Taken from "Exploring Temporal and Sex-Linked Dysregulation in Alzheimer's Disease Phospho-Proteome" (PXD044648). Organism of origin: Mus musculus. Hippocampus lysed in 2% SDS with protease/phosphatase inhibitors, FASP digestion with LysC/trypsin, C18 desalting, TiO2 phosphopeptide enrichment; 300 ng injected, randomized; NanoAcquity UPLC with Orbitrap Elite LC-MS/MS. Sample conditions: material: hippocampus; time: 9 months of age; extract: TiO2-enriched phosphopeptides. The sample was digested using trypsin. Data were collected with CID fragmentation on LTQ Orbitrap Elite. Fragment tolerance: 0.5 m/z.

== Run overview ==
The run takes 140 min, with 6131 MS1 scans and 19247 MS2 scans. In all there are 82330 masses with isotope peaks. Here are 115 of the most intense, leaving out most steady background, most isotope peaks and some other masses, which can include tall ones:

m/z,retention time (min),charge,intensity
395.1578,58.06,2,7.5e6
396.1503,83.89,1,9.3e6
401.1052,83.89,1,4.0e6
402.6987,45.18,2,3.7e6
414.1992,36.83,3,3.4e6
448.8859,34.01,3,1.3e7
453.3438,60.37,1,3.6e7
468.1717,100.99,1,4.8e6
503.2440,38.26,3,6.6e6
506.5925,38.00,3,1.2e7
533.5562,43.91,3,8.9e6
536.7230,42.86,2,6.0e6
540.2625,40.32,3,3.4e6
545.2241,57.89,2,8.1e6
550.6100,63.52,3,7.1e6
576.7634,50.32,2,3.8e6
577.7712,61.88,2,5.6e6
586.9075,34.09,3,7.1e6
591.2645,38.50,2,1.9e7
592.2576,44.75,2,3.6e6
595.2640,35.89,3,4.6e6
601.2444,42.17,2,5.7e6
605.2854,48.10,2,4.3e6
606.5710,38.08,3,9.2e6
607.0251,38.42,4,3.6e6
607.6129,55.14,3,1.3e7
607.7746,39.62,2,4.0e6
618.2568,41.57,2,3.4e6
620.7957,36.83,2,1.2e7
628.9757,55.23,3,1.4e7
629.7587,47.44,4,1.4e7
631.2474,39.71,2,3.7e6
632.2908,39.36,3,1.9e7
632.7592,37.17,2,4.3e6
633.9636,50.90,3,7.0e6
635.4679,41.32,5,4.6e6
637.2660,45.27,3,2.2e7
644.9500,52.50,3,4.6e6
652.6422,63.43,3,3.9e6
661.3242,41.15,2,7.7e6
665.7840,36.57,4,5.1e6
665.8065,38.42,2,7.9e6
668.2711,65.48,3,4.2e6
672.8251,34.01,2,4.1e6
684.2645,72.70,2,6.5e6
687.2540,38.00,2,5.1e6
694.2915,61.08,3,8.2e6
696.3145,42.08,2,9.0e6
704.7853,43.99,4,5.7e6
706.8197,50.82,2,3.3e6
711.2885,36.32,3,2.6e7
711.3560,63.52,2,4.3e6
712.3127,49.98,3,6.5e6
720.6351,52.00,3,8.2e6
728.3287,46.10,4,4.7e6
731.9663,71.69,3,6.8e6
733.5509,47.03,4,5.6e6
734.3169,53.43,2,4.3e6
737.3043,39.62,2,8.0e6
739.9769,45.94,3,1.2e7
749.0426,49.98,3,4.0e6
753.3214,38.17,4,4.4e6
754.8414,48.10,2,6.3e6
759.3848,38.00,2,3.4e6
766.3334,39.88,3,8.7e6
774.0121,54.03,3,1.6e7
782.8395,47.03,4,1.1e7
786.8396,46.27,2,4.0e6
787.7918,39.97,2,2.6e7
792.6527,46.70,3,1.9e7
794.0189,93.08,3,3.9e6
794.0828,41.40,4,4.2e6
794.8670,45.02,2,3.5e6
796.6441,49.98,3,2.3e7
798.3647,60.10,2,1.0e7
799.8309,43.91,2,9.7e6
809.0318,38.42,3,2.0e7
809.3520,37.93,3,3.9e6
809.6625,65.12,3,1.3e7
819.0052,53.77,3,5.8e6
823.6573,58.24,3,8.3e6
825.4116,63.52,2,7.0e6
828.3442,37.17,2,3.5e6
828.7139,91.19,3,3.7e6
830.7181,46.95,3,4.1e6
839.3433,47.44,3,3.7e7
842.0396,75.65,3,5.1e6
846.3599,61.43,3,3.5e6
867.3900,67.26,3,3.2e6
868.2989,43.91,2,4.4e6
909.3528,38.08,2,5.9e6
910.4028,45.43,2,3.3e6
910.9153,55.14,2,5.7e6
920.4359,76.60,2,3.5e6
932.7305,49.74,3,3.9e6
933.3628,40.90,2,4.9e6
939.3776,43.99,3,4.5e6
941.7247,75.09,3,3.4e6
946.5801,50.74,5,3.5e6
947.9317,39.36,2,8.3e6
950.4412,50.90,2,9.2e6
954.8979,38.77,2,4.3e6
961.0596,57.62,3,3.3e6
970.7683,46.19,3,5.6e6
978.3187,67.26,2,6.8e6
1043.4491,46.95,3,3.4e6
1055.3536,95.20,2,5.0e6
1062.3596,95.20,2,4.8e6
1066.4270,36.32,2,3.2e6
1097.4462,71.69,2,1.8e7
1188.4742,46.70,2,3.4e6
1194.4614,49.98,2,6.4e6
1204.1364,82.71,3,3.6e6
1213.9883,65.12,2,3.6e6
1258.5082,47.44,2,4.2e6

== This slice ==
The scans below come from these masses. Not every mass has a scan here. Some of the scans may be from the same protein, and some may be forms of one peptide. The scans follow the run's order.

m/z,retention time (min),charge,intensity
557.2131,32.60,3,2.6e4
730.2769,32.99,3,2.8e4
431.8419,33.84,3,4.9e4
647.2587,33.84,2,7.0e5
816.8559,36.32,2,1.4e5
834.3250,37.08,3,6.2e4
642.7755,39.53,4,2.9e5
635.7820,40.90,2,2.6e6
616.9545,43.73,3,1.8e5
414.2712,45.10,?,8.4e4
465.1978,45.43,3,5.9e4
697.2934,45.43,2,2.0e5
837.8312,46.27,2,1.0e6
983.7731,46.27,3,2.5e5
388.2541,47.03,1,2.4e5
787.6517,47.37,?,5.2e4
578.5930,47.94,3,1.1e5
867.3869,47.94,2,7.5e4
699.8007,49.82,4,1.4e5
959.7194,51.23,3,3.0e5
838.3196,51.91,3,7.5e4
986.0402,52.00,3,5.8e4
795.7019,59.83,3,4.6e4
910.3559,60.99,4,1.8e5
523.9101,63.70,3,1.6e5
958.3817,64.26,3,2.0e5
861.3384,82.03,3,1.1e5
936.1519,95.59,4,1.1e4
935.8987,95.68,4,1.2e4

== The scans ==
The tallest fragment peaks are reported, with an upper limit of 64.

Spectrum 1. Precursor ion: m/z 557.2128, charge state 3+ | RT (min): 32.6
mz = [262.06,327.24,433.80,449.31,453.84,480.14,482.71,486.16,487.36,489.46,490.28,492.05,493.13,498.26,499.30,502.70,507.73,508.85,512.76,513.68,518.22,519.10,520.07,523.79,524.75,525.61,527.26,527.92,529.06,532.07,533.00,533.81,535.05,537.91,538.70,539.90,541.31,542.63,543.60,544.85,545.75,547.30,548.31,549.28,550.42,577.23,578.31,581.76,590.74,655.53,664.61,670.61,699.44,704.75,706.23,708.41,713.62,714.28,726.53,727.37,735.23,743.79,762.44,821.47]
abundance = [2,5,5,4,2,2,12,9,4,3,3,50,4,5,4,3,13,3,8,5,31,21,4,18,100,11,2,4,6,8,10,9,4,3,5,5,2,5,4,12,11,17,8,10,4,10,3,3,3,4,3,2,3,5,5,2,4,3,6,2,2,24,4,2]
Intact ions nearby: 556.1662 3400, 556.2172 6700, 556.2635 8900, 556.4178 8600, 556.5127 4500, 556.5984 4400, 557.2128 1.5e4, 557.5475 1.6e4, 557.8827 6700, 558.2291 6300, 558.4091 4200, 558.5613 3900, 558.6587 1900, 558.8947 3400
Identified fragments: y2+ = 262.06; b7-H3PO4++ = 433.80; b7++ = 482.71; y4+ = 490.28; b8-H3PO4++ = 498.26; precursor-H3PO4+++ = 524.75; b8++ = 547.30; y5+ = 577.23; y5+ isotope = 578.31; y7+ = 821.47
Sequence: DKKES(+79.97)T(+79.97)DESEVDK (confidence 99%)
Source protein: Leucine-rich repeat-containing protein 7 (Lrrc7, Q80TE7)

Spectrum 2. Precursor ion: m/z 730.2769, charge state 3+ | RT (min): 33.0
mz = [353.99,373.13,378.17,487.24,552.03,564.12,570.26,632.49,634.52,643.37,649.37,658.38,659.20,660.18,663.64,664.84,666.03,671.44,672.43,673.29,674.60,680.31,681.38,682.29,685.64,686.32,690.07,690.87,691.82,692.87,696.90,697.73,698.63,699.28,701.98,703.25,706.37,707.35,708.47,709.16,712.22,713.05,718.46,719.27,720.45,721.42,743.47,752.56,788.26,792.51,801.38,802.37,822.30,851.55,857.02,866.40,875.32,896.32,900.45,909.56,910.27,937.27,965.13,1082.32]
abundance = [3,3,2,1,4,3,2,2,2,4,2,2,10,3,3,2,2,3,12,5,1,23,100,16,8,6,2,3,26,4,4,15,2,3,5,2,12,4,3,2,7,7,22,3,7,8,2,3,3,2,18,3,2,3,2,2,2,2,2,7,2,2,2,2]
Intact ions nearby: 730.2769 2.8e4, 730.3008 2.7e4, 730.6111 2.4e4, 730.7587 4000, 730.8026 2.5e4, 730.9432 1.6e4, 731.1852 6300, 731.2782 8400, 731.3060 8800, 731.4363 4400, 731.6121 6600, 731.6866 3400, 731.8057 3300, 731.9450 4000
Identified fragments: y3+ = 373.13; b5-H2O+ = 570.26; y6+ = 659.20; y6+ isotope = 660.18; y12++ = 680.31; y19-H2O+++ = 681.38; precursor-H3PO4+++ = 697.73; y7+ = 788.26; y15++ = 801.38; y8+ = 875.32
Sequence: ENQSEGKGS(+79.97)DSDSEGDNPEK (confidence 40%); or ENQSEGKGSDS(+79.97)DSEGDNPEK (confidence 30%); or ENQSEGKGSDSDS(+79.97)EGDNPEK (confidence 10%); or ENQS(+79.97)EGKGSDSDSEGDNPEK (confidence 5%)
Source protein: Vacuolar protein sorting-associated protein 4A (Vps4a, Q8VEJ9)

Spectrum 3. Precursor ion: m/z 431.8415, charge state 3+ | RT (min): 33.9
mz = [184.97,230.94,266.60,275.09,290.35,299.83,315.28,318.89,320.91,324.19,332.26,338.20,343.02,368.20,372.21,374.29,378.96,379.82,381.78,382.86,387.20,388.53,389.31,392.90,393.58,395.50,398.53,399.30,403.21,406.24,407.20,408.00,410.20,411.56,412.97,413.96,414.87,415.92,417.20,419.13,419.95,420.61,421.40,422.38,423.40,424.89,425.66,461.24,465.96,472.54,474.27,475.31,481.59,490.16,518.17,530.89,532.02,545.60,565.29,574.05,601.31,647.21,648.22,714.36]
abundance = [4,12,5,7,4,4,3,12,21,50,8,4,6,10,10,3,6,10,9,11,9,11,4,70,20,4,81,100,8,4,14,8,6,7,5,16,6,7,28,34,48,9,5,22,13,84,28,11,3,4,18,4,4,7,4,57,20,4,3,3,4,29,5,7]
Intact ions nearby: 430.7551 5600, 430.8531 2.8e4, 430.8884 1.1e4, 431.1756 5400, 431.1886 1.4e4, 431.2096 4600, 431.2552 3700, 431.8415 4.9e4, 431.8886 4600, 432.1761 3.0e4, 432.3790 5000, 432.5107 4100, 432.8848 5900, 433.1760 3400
Identified fragments: y5++ = 266.60; b5-H3PO4++ = 275.09; y6++ or b5++ = 324.19; y3+ = 332.26; b7-H3PO4++ = 368.20; y7-H2O++ = 379.82; b6++ = 381.78; y7++ = 388.53; precursor-H3PO4+++ = 399.30; b7++ = 417.20; b3+ = 419.13; y4+ = 461.24; b4+ = 518.17; b5+ or y6+ = 647.21
Sequence: HNS(+79.97)VEDAEQGK (confidence 99%)
Source protein: BTB/POZ domain-containing protein KCTD4 (Kctd4, Q9D7X1)

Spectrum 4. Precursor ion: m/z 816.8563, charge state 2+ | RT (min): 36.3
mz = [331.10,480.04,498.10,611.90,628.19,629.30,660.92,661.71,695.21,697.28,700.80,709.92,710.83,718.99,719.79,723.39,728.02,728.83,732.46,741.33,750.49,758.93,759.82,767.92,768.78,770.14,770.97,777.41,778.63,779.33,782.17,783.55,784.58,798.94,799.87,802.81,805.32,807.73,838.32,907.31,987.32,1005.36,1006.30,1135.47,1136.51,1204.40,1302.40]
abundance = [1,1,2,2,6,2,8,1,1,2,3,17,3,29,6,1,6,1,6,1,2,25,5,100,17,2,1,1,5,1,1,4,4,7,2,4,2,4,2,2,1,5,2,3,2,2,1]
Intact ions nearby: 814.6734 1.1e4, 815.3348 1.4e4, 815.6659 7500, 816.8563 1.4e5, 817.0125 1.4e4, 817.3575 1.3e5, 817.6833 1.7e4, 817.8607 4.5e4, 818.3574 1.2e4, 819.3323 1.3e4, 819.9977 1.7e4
Identified fragments: b6+ = 628.19; b6+ isotope = 629.30; y12-H3PO4++ = 660.92; b7-H3PO4+ = 697.28; y12++ = 709.92; precursor-H3PO4++ = 767.92; precursor-H2O++ = 807.73; y7+ = 838.32; y8-H3PO4+ = 907.31; y8+ = 1005.36; y8+ isotope = 1006.30; b11-H3PO4+ = 1204.40
Sequence: VDGKLDS(+79.97)PSRS(+79.97)PSK (confidence 80%); or VDGKLDS(+79.97)PS(+79.97)RSPSK (confidence 15%)
Source protein: Phospholipid transfer protein C2CD2L (C2cd2l, Q80X80)

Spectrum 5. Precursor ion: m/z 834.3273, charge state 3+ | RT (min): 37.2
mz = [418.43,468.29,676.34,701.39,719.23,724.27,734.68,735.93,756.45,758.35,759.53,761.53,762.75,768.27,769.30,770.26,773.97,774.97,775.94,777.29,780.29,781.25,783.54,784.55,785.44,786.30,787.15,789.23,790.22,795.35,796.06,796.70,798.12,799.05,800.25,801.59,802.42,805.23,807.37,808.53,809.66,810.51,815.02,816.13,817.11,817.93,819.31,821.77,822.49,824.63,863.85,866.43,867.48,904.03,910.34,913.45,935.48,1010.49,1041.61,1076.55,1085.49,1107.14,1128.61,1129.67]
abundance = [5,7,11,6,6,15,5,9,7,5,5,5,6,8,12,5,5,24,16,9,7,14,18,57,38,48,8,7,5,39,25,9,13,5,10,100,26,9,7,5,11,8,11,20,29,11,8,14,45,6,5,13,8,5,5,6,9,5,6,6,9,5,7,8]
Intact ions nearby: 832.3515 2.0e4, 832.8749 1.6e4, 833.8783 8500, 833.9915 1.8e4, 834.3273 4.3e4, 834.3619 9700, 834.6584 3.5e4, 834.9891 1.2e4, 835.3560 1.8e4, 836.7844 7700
Identified fragments: -
Sequence: none found

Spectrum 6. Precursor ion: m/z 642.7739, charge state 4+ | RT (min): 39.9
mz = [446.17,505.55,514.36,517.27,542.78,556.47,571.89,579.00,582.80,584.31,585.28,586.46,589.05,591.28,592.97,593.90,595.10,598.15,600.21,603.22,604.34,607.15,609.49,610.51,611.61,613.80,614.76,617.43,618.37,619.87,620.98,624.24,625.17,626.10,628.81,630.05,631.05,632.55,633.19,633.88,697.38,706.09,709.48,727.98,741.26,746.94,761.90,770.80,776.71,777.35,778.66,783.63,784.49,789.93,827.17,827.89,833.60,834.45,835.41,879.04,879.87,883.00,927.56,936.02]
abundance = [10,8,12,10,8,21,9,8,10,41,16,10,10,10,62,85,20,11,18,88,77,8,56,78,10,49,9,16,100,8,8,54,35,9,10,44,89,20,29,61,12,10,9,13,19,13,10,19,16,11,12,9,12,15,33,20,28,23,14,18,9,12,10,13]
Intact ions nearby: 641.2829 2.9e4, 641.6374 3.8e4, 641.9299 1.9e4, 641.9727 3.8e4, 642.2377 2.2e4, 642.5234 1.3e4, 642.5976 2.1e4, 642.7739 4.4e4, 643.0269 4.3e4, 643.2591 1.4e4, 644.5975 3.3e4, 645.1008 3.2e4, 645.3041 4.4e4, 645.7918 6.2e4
Identified fragments: b10++ or y12+++ = 514.36; b11++ = 579.00; b6+ = 584.31; b6+ isotope = 585.28; precursor-H3PO4++++ = 618.37; y15+++ = 624.24; b7+ = 697.38; y12++ = 770.80; b15++ = 827.17; y14++ = 879.04; y15++ = 936.02
Sequence: AEKPSALNSEEETHEQS(+79.97)TEQDK via the M+1 peak (confidence 45%); or AEKPSALNSEEETHEQST(+79.97)EQDK via the M+1 peak (confidence 20%); or AEKPSALNSEEET(+79.97)HEQSTEQDK via the M+1 peak (confidence 5%)
Source protein: SPARC-like protein 1 (Sparcl1, P70663), if the peptide is right

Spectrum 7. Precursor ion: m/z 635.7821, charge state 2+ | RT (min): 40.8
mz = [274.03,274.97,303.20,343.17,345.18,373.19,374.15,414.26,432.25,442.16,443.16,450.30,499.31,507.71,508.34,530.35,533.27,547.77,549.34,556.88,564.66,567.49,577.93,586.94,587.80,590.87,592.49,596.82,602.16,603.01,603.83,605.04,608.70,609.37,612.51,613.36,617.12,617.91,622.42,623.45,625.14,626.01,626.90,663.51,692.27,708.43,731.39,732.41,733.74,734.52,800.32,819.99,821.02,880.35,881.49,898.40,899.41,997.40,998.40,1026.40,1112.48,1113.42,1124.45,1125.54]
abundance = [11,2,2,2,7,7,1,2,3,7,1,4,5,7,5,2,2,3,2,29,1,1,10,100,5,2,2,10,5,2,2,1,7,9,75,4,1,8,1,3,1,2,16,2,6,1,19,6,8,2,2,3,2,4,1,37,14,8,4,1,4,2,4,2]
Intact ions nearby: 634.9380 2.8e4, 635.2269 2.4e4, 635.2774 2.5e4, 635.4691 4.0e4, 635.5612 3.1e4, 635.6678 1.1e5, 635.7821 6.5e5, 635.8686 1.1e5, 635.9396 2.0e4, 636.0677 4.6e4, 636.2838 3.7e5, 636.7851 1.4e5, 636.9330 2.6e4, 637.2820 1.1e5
Identified fragments: b3+ = 274.03; y3+ = 303.20; a4+ = 345.18; b4+ = 373.19; b4+ isotope = 374.15; y4+ = 432.25; b5-H3PO4+ = 442.16; b5-H3PO4+ isotope = 443.16; y9++ = 499.31; y10-H3PO4++ = 507.71; y5+ = 533.27; y10++ = 556.88; precursor-H3PO4++ = 586.94; precursor-H2O++ = 626.90; y7+ = 731.39; y7+ isotope = 732.41; y8-H3PO4+ = 800.32; y8-H2O+ = 880.35; y8-H2O+ isotope = 881.49; y8+ = 898.40; b11-H3PO4+ = 1026.40; y10+ = 1112.48; y10+ isotope = 1113.42; b11+ = 1124.45; b11+ isotope = 1125.54
Sequence: SADVS(+79.97)PTTEGVK (confidence 99%)
Source protein: Tripartite motif-containing protein 2 (Trim2, Q9ESN6)

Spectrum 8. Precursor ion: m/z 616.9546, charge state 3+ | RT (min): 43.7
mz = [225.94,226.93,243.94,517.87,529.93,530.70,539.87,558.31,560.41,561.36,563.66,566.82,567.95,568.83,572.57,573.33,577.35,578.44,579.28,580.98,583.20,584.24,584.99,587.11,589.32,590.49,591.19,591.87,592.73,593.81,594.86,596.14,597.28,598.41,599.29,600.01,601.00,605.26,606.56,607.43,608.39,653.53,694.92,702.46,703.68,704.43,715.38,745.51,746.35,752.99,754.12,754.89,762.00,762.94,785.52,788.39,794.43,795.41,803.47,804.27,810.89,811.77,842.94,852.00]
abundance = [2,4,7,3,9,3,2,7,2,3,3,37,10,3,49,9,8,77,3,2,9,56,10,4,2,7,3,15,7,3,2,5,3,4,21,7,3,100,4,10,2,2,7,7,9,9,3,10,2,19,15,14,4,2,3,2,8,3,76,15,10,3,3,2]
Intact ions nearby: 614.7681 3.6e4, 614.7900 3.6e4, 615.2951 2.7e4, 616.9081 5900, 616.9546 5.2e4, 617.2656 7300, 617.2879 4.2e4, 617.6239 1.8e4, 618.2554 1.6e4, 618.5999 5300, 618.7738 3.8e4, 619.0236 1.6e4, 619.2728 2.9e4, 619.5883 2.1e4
Identified fragments: y9++ = 517.87; precursor-H3PO4+++ = 584.24; y12++ = 702.46; b12++ = 715.38; y13++ = 752.99; y14++ = 803.47; b15++ = 852.00
Sequence: DQTTS(+79.97)TTHINHISSVK (confidence 50%); or DQTTSTT(+79.97)HINHISSVK (confidence 15%); or DQTTSTTHINHIS(+79.97)SVK (confidence 10%); or DQTTSTTHINHISS(+79.97)VK (confidence 10%)
Source protein: Protein FAM171B (Fam171b, Q14CH0)

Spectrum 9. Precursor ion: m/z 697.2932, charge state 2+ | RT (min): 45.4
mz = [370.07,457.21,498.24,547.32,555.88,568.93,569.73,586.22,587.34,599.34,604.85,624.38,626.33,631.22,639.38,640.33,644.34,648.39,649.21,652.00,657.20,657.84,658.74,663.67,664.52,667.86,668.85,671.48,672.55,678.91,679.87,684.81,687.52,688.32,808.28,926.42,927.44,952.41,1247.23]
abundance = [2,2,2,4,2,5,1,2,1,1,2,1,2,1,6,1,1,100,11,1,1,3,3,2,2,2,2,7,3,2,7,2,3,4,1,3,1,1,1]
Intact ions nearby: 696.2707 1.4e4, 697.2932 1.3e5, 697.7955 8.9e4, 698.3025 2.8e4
Identified fragments: b4-H3PO4+ = 370.07; y8-H3PO4++ = 498.24; y9++ = 604.85; precursor-H3PO4++ = 648.39; precursor-H2O++ = 688.32; y7+ = 926.42; y7+ isotope = 927.44
Sequence: GQDS(+79.97)PSREFYK (confidence 98%)
Source protein: Protocadherin gamma-C5 (Pcdhgc5, Q91XW9)

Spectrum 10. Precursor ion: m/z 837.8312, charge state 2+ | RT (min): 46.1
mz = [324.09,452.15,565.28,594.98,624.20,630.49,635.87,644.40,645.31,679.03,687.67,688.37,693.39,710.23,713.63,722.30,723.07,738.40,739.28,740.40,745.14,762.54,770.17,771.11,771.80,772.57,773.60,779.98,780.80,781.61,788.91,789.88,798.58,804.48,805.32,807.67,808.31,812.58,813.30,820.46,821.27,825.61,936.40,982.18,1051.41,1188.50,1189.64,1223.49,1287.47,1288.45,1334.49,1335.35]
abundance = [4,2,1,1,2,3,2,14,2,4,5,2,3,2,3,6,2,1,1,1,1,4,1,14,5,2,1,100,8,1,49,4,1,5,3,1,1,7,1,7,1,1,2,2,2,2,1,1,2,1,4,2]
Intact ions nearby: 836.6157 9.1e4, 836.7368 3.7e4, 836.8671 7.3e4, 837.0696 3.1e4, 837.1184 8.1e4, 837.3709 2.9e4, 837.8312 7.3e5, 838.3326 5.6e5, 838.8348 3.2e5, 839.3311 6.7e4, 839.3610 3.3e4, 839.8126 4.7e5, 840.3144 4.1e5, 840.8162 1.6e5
Identified fragments: -
Sequence: unassigned

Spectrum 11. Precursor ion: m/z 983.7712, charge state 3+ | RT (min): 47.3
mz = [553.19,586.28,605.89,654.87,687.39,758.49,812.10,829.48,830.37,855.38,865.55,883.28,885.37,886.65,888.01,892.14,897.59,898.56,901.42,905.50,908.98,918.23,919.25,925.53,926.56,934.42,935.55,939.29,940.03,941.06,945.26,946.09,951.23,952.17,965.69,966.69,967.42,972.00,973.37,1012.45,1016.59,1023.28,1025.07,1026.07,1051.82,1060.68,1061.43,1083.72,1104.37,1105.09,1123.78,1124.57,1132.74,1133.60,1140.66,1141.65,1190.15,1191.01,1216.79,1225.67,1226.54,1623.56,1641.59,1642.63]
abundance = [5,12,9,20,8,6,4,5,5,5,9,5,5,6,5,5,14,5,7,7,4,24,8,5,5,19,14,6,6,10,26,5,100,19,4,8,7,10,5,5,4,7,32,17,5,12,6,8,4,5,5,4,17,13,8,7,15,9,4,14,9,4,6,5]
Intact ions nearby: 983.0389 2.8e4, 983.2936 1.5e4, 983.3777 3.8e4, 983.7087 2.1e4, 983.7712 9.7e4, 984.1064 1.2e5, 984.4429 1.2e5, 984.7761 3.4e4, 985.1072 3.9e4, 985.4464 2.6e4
Identified fragments: b5-H2O+ = 553.19; y6+ = 586.28; y14-H3PO4++ = 605.89; y14++ = 654.87; y7+ = 687.39; y8+ = 758.49; y9+ = 829.48; b8+ = 830.37; b9+ = 901.42; b19-H3PO4++ = 940.03; y19++ or y29+++ = 941.06; precursor-H3PO4+++ = 951.23; y11+ = 973.37; y21++ = 1025.07; y22++ = 1060.68; y24++ = 1132.74; y25++ = 1190.15; y26++ = 1225.67; b16+ = 1641.59; b16+ isotope = 1642.63
Sequence: EELQAN(+0.98)GSAPAADKEEPAS(+79.97)GSAATPAAAEK (confidence 90%)
Source protein: Myristoylated alanine-rich C-kinase substrate (Marcks, P26645)

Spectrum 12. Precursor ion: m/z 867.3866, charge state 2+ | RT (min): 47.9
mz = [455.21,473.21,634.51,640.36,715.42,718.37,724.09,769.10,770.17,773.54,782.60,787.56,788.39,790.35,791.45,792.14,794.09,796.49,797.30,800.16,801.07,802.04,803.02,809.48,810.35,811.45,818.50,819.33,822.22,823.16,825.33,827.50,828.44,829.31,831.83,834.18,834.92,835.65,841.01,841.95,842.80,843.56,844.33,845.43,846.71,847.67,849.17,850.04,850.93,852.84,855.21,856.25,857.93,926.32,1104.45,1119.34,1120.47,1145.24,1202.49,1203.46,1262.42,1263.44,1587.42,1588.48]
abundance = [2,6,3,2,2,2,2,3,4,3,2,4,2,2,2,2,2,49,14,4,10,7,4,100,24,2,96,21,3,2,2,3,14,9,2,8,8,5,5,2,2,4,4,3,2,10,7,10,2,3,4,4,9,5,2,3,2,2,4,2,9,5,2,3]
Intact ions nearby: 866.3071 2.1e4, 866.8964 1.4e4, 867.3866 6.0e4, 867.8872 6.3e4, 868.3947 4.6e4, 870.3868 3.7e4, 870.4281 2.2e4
Identified fragments: y4+ = 473.21; y5+ = 640.36; y13++ = 773.54; b7-H2O+ = 790.35; precursor-H3PO4++ = 818.50; y8-H3PO4+ = 828.44; y8-H3PO4+ isotope = 829.31; y8+ = 926.32; y10-H3PO4+ = 1104.45; y10+ = 1202.49; y10+ isotope = 1203.46
Sequence: STVEDFEANTS(+79.97)PTKK (confidence 95%)
Source protein: Protein FAM171B (Fam171b, Q14CH0)

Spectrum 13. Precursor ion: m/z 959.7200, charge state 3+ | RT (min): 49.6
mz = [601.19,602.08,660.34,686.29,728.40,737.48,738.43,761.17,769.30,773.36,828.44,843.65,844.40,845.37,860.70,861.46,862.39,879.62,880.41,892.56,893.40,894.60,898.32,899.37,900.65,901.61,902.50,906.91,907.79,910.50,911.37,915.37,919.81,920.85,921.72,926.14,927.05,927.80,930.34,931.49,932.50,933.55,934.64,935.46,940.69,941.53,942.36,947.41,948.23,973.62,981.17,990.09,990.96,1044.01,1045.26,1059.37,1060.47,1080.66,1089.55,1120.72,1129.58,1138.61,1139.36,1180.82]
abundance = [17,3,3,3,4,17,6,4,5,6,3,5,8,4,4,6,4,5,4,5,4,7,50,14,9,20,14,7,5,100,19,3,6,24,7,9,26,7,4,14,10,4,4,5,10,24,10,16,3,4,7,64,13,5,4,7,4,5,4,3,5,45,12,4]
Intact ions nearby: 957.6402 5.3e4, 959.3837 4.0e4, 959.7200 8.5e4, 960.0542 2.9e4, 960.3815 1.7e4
Identified fragments: b6+ = 601.19; b6+ isotope = 602.08; b8+ = 769.30; y7+ = 773.36; y8+ = 844.40; y8+ isotope = 845.37; b9+ = 898.32; b9+ isotope = 899.37; precursor-H3PO4+++ = 927.05; y19++ = 941.53; y20++ = 990.09; y11+ = 1059.37; y11+ isotope = 1060.47; y23++ = 1138.61; b24++ = 1139.36
Sequence: EAAEAEPAEPSS(+79.97)PAAEAEGASASSTSS(+79.97)PK via the M+1 peak (confidence 40%); or EAAEAEPAEPS(+79.97)SPAAEAEGASASSTSS(+79.97)PK via the M+1 peak (confidence 15%); or EAAEAEPAEPSS(+79.97)PAAEAEGASASSTS(+79.97)SPK via the M+1 peak (confidence 10%); or EAAEAEPAEPSS(+79.97)PAAEAEGASASS(+79.97)TSSPK via the M+1 peak (confidence 5%)
Source protein: Myristoylated alanine-rich C-kinase substrate (Marcks, P26645), if the peptide is right

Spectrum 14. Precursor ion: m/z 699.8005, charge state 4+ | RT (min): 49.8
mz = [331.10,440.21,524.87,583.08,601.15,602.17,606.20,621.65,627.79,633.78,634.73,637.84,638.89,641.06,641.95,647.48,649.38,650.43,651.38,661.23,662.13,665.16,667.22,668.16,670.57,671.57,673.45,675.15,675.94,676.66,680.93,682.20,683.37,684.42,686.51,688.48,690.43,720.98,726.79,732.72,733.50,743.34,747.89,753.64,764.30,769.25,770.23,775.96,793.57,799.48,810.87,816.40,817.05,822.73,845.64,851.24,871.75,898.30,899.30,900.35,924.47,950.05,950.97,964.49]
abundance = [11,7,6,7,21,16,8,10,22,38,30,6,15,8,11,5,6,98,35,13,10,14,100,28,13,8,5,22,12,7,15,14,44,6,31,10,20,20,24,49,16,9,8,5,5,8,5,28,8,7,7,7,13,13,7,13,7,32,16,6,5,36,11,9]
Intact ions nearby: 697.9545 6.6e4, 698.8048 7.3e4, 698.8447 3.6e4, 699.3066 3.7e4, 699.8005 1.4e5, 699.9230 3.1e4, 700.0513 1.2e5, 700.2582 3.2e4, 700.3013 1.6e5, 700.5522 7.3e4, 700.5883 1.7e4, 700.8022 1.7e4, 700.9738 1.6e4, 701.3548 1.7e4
Identified fragments: y3+ = 331.10; b6+ = 601.15; y6+ = 606.20; y15++ = 690.43; y8+ = 764.30; b8+ = 769.25; y9+ = 851.24; b9+ = 898.30; b9+ isotope = 899.30; b20-H3PO4++ = 924.47; y20++ = 950.05; b20-H2O++ = 964.49
Sequence: EAAEAEPAEPSS(+79.97)PAAEAEGASASSTSSPK (confidence 65%); or EAAEAEPAEPS(+79.97)SPAAEAEGASASSTSSPK (confidence 20%)
Source protein: Myristoylated alanine-rich C-kinase substrate (Marcks, P26645)

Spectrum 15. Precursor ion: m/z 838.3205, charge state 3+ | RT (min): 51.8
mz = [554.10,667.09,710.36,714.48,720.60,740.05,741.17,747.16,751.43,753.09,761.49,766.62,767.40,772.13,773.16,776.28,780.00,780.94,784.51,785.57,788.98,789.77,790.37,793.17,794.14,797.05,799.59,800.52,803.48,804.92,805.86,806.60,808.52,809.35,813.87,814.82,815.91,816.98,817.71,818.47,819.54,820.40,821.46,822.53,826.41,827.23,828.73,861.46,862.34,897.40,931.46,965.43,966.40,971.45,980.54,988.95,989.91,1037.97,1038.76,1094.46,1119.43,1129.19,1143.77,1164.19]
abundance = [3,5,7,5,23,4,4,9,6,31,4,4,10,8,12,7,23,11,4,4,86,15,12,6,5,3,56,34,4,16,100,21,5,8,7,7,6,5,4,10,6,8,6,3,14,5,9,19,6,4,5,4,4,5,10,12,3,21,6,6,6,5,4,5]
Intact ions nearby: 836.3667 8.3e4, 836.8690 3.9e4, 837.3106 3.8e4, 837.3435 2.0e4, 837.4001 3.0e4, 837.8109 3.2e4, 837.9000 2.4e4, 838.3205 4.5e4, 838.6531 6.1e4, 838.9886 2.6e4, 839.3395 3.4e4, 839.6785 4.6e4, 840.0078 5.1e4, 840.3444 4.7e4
Identified fragments: b5+ = 554.10; y6+ = 776.28; precursor-H3PO4+++ = 805.86; b16-H3PO4++ = 820.40; y17++ = 980.54; y18-H3PO4++ = 988.95; y18++ = 1037.97; y19++ = 1094.46; b20++ = 1119.43
Sequence: AS(+79.97)SIDSASNTELQTHDMSS(+79.97)DEK (confidence 25%); or AS(+79.97)SIDSASNTELQTHDMS(+79.97)SDEK (confidence 25%); or ASS(+79.97)IDSASNTELQTHDMSS(+79.97)DEK (confidence 15%); or ASS(+79.97)IDSASNTELQTHDMS(+79.97)SDEK (confidence 15%)
Source protein: Lipopolysaccharide-responsive and beige-like anchor protein (Lrba, Q9ESE1), if the peptide is right

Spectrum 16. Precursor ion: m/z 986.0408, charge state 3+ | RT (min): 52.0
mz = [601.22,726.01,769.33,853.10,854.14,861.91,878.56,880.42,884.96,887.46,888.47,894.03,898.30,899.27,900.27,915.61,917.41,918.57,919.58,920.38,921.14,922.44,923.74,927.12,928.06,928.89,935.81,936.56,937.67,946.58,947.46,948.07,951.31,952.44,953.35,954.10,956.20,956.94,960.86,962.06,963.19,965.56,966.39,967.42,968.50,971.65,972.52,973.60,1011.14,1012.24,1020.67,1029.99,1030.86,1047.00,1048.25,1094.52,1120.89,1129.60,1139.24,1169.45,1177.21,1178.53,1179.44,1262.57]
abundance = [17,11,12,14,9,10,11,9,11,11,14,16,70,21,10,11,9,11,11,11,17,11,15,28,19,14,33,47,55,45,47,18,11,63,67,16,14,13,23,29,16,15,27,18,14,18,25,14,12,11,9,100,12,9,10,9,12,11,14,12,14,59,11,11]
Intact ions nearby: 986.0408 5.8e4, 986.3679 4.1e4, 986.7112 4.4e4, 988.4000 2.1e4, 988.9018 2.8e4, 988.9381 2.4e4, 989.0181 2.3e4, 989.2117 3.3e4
Identified fragments: b6+ = 601.22; b8+ = 769.33; y7+ = 853.10; y7+ isotope = 854.14; b9-H2O+ = 880.42; b9+ = 898.30; b9+ isotope = 899.27; y18++ or b19++ = 937.67; precursor-H3PO4+++ = 953.35; y20++ = 1029.99; b23-H3PO4++ = 1047.00; y21++ = 1094.52; y11+ = 1139.24; y23++ = 1178.53
Sequence: EAAEAEPAEPSS(+79.97)PAAEAEGASASS(+79.97)TSS(+79.97)PK (confidence 20%); or EAAEAEPAEPSS(+79.97)PAAEAEGASASSTS(+79.97)S(+79.97)PK (confidence 15%); or EAAEAEPAEPSS(+79.97)PAAEAEGASAS(+79.97)STSS(+79.97)PK (confidence 10%); or EAAEAEPAEPSS(+79.97)PAAEAEGASASST(+79.97)SS(+79.97)PK (confidence 5%)
Source protein: Myristoylated alanine-rich C-kinase substrate (Marcks, P26645), if the peptide is right

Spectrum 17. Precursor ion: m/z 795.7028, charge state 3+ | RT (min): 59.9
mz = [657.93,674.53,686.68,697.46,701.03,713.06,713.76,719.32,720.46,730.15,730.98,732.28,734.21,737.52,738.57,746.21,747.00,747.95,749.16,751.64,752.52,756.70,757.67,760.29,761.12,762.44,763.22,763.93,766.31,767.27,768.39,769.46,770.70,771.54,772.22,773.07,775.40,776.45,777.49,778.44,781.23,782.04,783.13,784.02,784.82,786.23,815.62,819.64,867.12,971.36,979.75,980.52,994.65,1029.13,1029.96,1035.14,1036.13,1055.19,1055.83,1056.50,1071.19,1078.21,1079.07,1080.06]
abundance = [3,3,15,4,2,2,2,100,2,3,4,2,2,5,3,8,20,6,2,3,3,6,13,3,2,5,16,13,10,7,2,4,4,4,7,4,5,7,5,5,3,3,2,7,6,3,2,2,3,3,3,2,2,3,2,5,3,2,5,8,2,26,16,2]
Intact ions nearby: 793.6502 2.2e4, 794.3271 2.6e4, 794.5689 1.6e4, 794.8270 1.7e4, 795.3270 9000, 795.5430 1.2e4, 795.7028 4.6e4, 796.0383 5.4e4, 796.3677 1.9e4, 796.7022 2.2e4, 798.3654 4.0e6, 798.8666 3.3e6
Identified fragments: y18+++ or y19-H3PO4+++ = 686.68; y19+++ = 719.32; precursor-H3PO4+++ = 763.22; y13++ or y14-H3PO4++ = 766.31; y19++ = 1078.21
Sequence: TEPVEAEVEST(+79.97)PHPQPLSTEK (confidence 60%); or TEPVEAEVESTPHPQPLS(+79.97)TEK (confidence 15%); or TEPVEAEVES(+79.97)TPHPQPLSTEK (confidence 15%); or TEPVEAEVESTPHPQPLST(+79.97)EK (confidence 5%)
Source protein: Band 4.1-like protein 3 (Epb41l3, Q9WV92)

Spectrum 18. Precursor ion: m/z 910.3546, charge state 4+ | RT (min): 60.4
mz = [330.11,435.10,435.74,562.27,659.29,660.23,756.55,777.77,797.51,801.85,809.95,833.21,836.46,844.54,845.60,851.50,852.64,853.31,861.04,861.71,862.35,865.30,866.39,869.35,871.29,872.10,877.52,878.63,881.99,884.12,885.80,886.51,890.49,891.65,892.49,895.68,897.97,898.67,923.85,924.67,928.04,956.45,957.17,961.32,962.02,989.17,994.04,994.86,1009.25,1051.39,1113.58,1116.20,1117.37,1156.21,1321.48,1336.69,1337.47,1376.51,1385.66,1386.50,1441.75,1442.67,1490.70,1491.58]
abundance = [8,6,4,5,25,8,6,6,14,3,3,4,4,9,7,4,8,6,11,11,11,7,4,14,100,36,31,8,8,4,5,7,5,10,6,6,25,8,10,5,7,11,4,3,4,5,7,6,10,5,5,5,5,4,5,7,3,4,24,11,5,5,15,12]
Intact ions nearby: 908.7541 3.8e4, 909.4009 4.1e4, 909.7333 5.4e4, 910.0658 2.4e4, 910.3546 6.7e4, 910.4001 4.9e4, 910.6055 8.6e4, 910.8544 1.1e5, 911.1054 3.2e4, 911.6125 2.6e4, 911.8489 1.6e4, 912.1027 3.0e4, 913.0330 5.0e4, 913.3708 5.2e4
Identified fragments: y6+ = 562.27; y7+ = 659.29; y9-H2O+ = 851.50; y9+ = 869.35; y16++ = 891.65; b18++ = 1051.39; b23-H3PO4++ = 1336.69; b23++ = 1385.66; b25-H3PO4++ = 1441.75
Sequence: SQSELDDQHDYDS(+79.97)VASDEDT(+79.97)DQEPLPSAGATR (confidence 15%); or SQSELDDQHDYDSVAS(+79.97)DEDT(+79.97)DQEPLPSAGATR (confidence 10%); or SQSELDDQHDYDS(+79.97)VAS(+79.97)DEDTDQEPLPSAGATR (confidence 5%)
Source protein: ARF GTPase-activating protein GIT1 (Git1, Q68FF6), if the peptide is right

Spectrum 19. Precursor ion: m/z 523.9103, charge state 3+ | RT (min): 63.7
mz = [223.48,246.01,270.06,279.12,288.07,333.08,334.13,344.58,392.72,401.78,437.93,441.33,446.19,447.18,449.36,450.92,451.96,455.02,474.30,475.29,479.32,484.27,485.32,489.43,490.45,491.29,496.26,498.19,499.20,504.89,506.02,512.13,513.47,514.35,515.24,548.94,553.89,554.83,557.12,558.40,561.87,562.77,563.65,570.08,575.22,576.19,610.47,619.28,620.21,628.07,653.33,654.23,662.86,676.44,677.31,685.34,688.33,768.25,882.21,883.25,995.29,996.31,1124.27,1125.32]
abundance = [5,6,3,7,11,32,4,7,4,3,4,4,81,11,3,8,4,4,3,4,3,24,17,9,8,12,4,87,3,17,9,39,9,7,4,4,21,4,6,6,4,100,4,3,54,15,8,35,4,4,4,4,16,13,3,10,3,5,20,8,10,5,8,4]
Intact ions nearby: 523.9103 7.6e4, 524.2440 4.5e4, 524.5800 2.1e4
Identified fragments: y2+ = 246.01; b3-H2O+ = 270.06; b3+ = 288.07; y3+ = 333.08; y6++ = 344.58; y7++ = 401.78; y4+ = 446.19; y4+ isotope = 447.18; b9-H3PO4++ = 449.36; b4+ = 455.02; precursor-H3PO4+++ = 491.29; b9++ = 498.19; b10-H3PO4++ = 513.47; b10-H2O++ = 553.89; y5-H2O+ = 557.12; y10++ = 558.40; b10++ = 562.77; y5+ = 575.22; y5+ isotope = 576.19; b11++ = 619.28; b12++ = 662.86; y12-H2O++ = 676.44; y12++ = 685.34; y6+ = 688.33; b7+ = 768.25; b8+ = 882.21; b8+ isotope = 883.25; b9+ = 995.29; b9+ isotope = 996.31; b10+ = 1124.27; b10+ isotope = 1125.32
Sequence: SLSS(+79.97)PTDNLELSAR (confidence 70%); or SLS(+79.97)SPTDNLELSAR (confidence 15%); or S(+79.97)LSSPTDNLELSAR (confidence 10%)
Source protein: ARF GTPase-activating protein GIT1 (Git1, Q68FF6)

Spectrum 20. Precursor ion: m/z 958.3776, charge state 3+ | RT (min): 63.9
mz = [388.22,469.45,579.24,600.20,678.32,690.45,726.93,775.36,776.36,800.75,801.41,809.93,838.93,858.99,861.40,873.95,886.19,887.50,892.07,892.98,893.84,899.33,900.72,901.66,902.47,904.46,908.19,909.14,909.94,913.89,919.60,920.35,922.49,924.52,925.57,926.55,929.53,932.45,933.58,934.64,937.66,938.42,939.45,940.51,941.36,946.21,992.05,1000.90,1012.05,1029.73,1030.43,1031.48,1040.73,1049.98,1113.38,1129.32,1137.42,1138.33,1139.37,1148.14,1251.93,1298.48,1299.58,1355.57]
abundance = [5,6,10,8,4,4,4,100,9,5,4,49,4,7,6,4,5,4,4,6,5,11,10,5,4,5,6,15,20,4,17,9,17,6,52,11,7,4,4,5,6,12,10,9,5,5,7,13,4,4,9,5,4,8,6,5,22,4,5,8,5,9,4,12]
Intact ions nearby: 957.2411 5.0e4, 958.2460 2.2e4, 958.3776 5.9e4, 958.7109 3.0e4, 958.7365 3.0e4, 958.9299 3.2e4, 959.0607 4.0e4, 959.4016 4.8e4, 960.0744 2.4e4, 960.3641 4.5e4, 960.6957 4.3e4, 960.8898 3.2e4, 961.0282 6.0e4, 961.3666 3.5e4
Identified fragments: y7++ = 388.22; y5+ = 579.24; b5+ = 600.20; y6+ = 678.32; y7+ = 775.36; y7+ isotope = 776.36; y14++ = 838.93; b16-H3PO4++ = 919.60; y8-H2O+ = 920.35; y15++ = 922.49; precursor-H3PO4+++ = 925.57; y8+ = 938.42; b17-H3PO4++ = 1000.90; b9+ = 1030.43; b9+ isotope = 1031.48; y19++ = 1137.42; b19++ = 1148.14
Sequence: EIEDLSQSQS(+79.97)PES(+79.97)ETDYPVSTDTR (confidence 60%); or EIEDLSQSQS(+79.97)PESET(+79.97)DYPVSTDTR (confidence 25%)
Source protein: Neurobeachin (Nbea, Q9EPN1)

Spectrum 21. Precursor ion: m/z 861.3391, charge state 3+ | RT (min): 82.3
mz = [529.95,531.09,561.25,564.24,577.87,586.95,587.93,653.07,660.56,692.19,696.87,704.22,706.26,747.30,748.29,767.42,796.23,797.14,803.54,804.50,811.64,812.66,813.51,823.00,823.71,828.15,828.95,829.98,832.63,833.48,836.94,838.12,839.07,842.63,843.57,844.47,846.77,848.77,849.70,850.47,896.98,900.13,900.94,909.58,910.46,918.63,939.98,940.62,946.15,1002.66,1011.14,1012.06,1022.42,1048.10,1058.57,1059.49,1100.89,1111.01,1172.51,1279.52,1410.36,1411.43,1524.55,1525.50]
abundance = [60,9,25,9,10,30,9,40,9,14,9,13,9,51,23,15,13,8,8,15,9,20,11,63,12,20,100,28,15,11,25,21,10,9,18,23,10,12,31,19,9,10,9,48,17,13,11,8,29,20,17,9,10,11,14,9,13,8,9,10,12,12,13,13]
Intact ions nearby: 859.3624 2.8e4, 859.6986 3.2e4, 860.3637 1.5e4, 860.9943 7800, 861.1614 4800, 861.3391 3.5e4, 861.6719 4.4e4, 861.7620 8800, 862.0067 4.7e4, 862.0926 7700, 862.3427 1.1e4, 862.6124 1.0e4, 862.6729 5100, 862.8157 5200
Identified fragments: y8++ = 529.95; y4+ = 561.25; b5+ = 564.24; y9++ = 586.95; y10++ = 660.56; b6+ = 692.19; b12-H2O++ = 696.87; y11++ = 704.22; y5+ = 747.30; y5+ isotope = 748.29; b14++ = 811.64; precursor-H3PO4+++ = 828.95; y15-H3PO4++ = 896.98; b16-H2O++ = 909.58; b16++ = 918.63; y15++ = 946.15; y8+ = 1058.57; y8+ isotope = 1059.49; y9+ = 1172.51; b12+ = 1410.36; b12+ isotope = 1411.43; b13+ = 1524.55; b13+ isotope = 1525.50
Sequence: GDEDFQS(+79.97)DSDSFNPTLWEEQR (confidence 60%); or GDEDFQSDS(+79.97)DSFNPTLWEEQR (confidence 25%)
Source protein: Leucine-rich repeat-containing protein 7 (Lrrc7, Q80TE7)

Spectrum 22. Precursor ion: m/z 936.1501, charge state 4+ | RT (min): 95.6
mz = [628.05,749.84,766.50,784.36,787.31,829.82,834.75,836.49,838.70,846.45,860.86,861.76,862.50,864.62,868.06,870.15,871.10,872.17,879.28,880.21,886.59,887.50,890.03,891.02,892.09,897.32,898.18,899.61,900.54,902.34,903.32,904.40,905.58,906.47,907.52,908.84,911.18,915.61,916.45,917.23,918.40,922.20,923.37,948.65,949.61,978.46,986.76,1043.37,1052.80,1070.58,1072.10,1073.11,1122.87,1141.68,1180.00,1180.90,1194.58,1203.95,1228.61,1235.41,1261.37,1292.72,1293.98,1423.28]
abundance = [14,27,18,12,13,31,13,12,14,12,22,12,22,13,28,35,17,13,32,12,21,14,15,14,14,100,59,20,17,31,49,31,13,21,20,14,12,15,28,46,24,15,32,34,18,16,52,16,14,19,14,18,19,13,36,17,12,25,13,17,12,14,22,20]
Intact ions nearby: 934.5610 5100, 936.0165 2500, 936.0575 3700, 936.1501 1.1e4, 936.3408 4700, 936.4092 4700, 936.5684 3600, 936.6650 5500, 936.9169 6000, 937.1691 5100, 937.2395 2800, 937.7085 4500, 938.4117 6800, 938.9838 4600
Identified fragments: b8-H2O+ = 766.50; b8+ = 784.36; y20+++ = 829.82; b9+ = 897.32; b9+ isotope = 898.18; y16++ = 978.46; y24+++ = 986.76; y9+ = 1070.58; b19++ = 1073.11; y18++ = 1122.87; b11+ = 1141.68; y19++ = 1180.00
Sequence: LGGSVLEQIPFLQNC(+57.02)EDEDS(+79.97)DEDDELDSVQHK via the M+1 peak (confidence 45%); or LGGSVLEQIPFLQNC(+57.02)EDEDSDEDDELDS(+79.97)VQHK via the M+1 peak (confidence 40%)
Source protein: Striatin-4 (Strn4, P58404)

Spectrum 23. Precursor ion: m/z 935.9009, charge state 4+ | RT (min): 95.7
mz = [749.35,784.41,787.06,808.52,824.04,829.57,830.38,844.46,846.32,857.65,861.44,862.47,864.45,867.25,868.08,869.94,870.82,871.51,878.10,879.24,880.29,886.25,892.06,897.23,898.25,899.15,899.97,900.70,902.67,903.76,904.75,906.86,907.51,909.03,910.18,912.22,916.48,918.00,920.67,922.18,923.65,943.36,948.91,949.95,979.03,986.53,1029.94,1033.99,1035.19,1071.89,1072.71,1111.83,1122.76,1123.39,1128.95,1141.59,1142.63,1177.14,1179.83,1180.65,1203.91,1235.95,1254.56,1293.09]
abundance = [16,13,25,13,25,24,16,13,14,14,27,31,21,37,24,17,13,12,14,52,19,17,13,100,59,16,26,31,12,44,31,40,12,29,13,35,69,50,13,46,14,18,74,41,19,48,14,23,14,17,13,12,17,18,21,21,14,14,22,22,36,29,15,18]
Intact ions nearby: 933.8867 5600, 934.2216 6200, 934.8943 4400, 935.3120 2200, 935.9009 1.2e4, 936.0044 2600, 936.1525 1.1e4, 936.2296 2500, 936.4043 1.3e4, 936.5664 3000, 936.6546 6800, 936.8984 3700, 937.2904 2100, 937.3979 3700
Identified fragments: b8+ = 784.41; y23+++ = 948.91; y24+++ = 986.53; b11+ = 1141.59; b11+ isotope = 1142.63; y19++ = 1179.83; b12+ = 1254.56
Sequence: LGGSVLEQIPFLQNC(+57.02)EDEDS(+79.97)DEDDELDSVQHK (confidence 45%); or LGGSVLEQIPFLQNC(+57.02)EDEDSDEDDELDS(+79.97)VQHK (confidence 40%)
Source protein: Striatin-4 (Strn4, P58404)

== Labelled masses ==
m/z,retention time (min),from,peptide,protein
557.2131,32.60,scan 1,DKKES(+79.97)T(+79.97)DESEVDK,Lrrc7
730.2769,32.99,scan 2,ENQSEGKGS(+79.97)DSDSEGDNPEK (site uncertain),Vps4a
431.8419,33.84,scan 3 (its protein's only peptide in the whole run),HNS(+79.97)VEDAEQGK,Kctd4 (rests on one peptide)
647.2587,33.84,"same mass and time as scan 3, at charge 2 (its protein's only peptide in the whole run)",HNS(+79.97)VEDAEQGK,Kctd4 (rests on one peptide)
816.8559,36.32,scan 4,VDGKLDS(+79.97)PSRS(+79.97)PSK (site uncertain),C2cd2l
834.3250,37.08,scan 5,unknown,-
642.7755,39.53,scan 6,AEKPSALNSEEETHEQS(+79.97)TEQDK via the M+1 peak (only a guess),"Sparcl1, if the peptide is right"
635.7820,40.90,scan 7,SADVS(+79.97)PTTEGVK,Trim2
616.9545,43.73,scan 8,DQTTS(+79.97)TTHINHISSVK (site uncertain),Fam171b
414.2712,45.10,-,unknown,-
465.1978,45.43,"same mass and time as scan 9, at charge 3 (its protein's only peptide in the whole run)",GQDS(+79.97)PSREFYK,Pcdhgc5 (rests on one peptide)
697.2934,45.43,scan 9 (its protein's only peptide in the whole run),GQDS(+79.97)PSREFYK,Pcdhgc5 (rests on one peptide)
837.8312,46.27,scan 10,unknown,-
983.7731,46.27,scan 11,EELQAN(+0.98)GSAPAADKEEPAS(+79.97)GSAATPAAAEK,Marcks
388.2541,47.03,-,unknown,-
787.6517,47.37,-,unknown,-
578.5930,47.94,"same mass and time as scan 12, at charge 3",STVEDFEANTS(+79.97)PTKK,Fam171b
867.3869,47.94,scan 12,STVEDFEANTS(+79.97)PTKK,Fam171b
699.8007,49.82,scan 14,EAAEAEPAEPSS(+79.97)PAAEAEGASASSTSSPK (site uncertain),Marcks
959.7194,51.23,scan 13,EAAEAEPAEPSS(+79.97)PAAEAEGASASSTSS(+79.97)PK via the M+1 peak (only a guess),"Marcks, if the peptide is right"
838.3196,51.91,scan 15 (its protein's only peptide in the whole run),AS(+79.97)SIDSASNTELQTHDMSS(+79.97)DEK (only a guess),"Lrba, if the peptide is right (rests on one peptide)"
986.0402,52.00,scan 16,EAAEAEPAEPSS(+79.97)PAAEAEGASASS(+79.97)TSS(+79.97)PK (only a guess),"Marcks, if the peptide is right"
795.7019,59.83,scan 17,TEPVEAEVEST(+79.97)PHPQPLSTEK (site uncertain),Epb41l3
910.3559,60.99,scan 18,SQSELDDQHDYDS(+79.97)VASDEDT(+79.97)DQEPLPSAGATR (only a guess),"Git1, if the peptide is right"
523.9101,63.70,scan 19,SLSS(+79.97)PTDNLELSAR (site uncertain),Git1
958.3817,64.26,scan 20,EIEDLSQSQS(+79.97)PES(+79.97)ETDYPVSTDTR (site uncertain),Nbea
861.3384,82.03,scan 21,GDEDFQS(+79.97)DSDSFNPTLWEEQR (site uncertain),Lrrc7
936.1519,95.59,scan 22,LGGSVLEQIPFLQNC(+57.02)EDEDS(+79.97)DEDDELDSVQHK via the M+1 peak (site uncertain),Strn4
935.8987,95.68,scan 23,LGGSVLEQIPFLQNC(+57.02)EDEDS(+79.97)DEDDELDSVQHK (site uncertain),Strn4

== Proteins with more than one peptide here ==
- Scans 1 and 21: 2 peptides of Leucine-rich repeat-containing protein 7 (Lrrc7, Q80TE7). These scans cover residues 433-453 and 662-674 of its 1490 residues.
- Scans 8 and 12: 2 peptides of Protein FAM171B (Fam171b, Q14CH0). These scans cover residues 401-416 and 782-796 of its 825 residues.
- Scans 11 and 14: 2 peptides of Myristoylated alanine-rich C-kinase substrate (Marcks, P26645). These scans cover residues 56-85 and 102-130 of its 309 residues. Scans 13 and 16 may belong here too.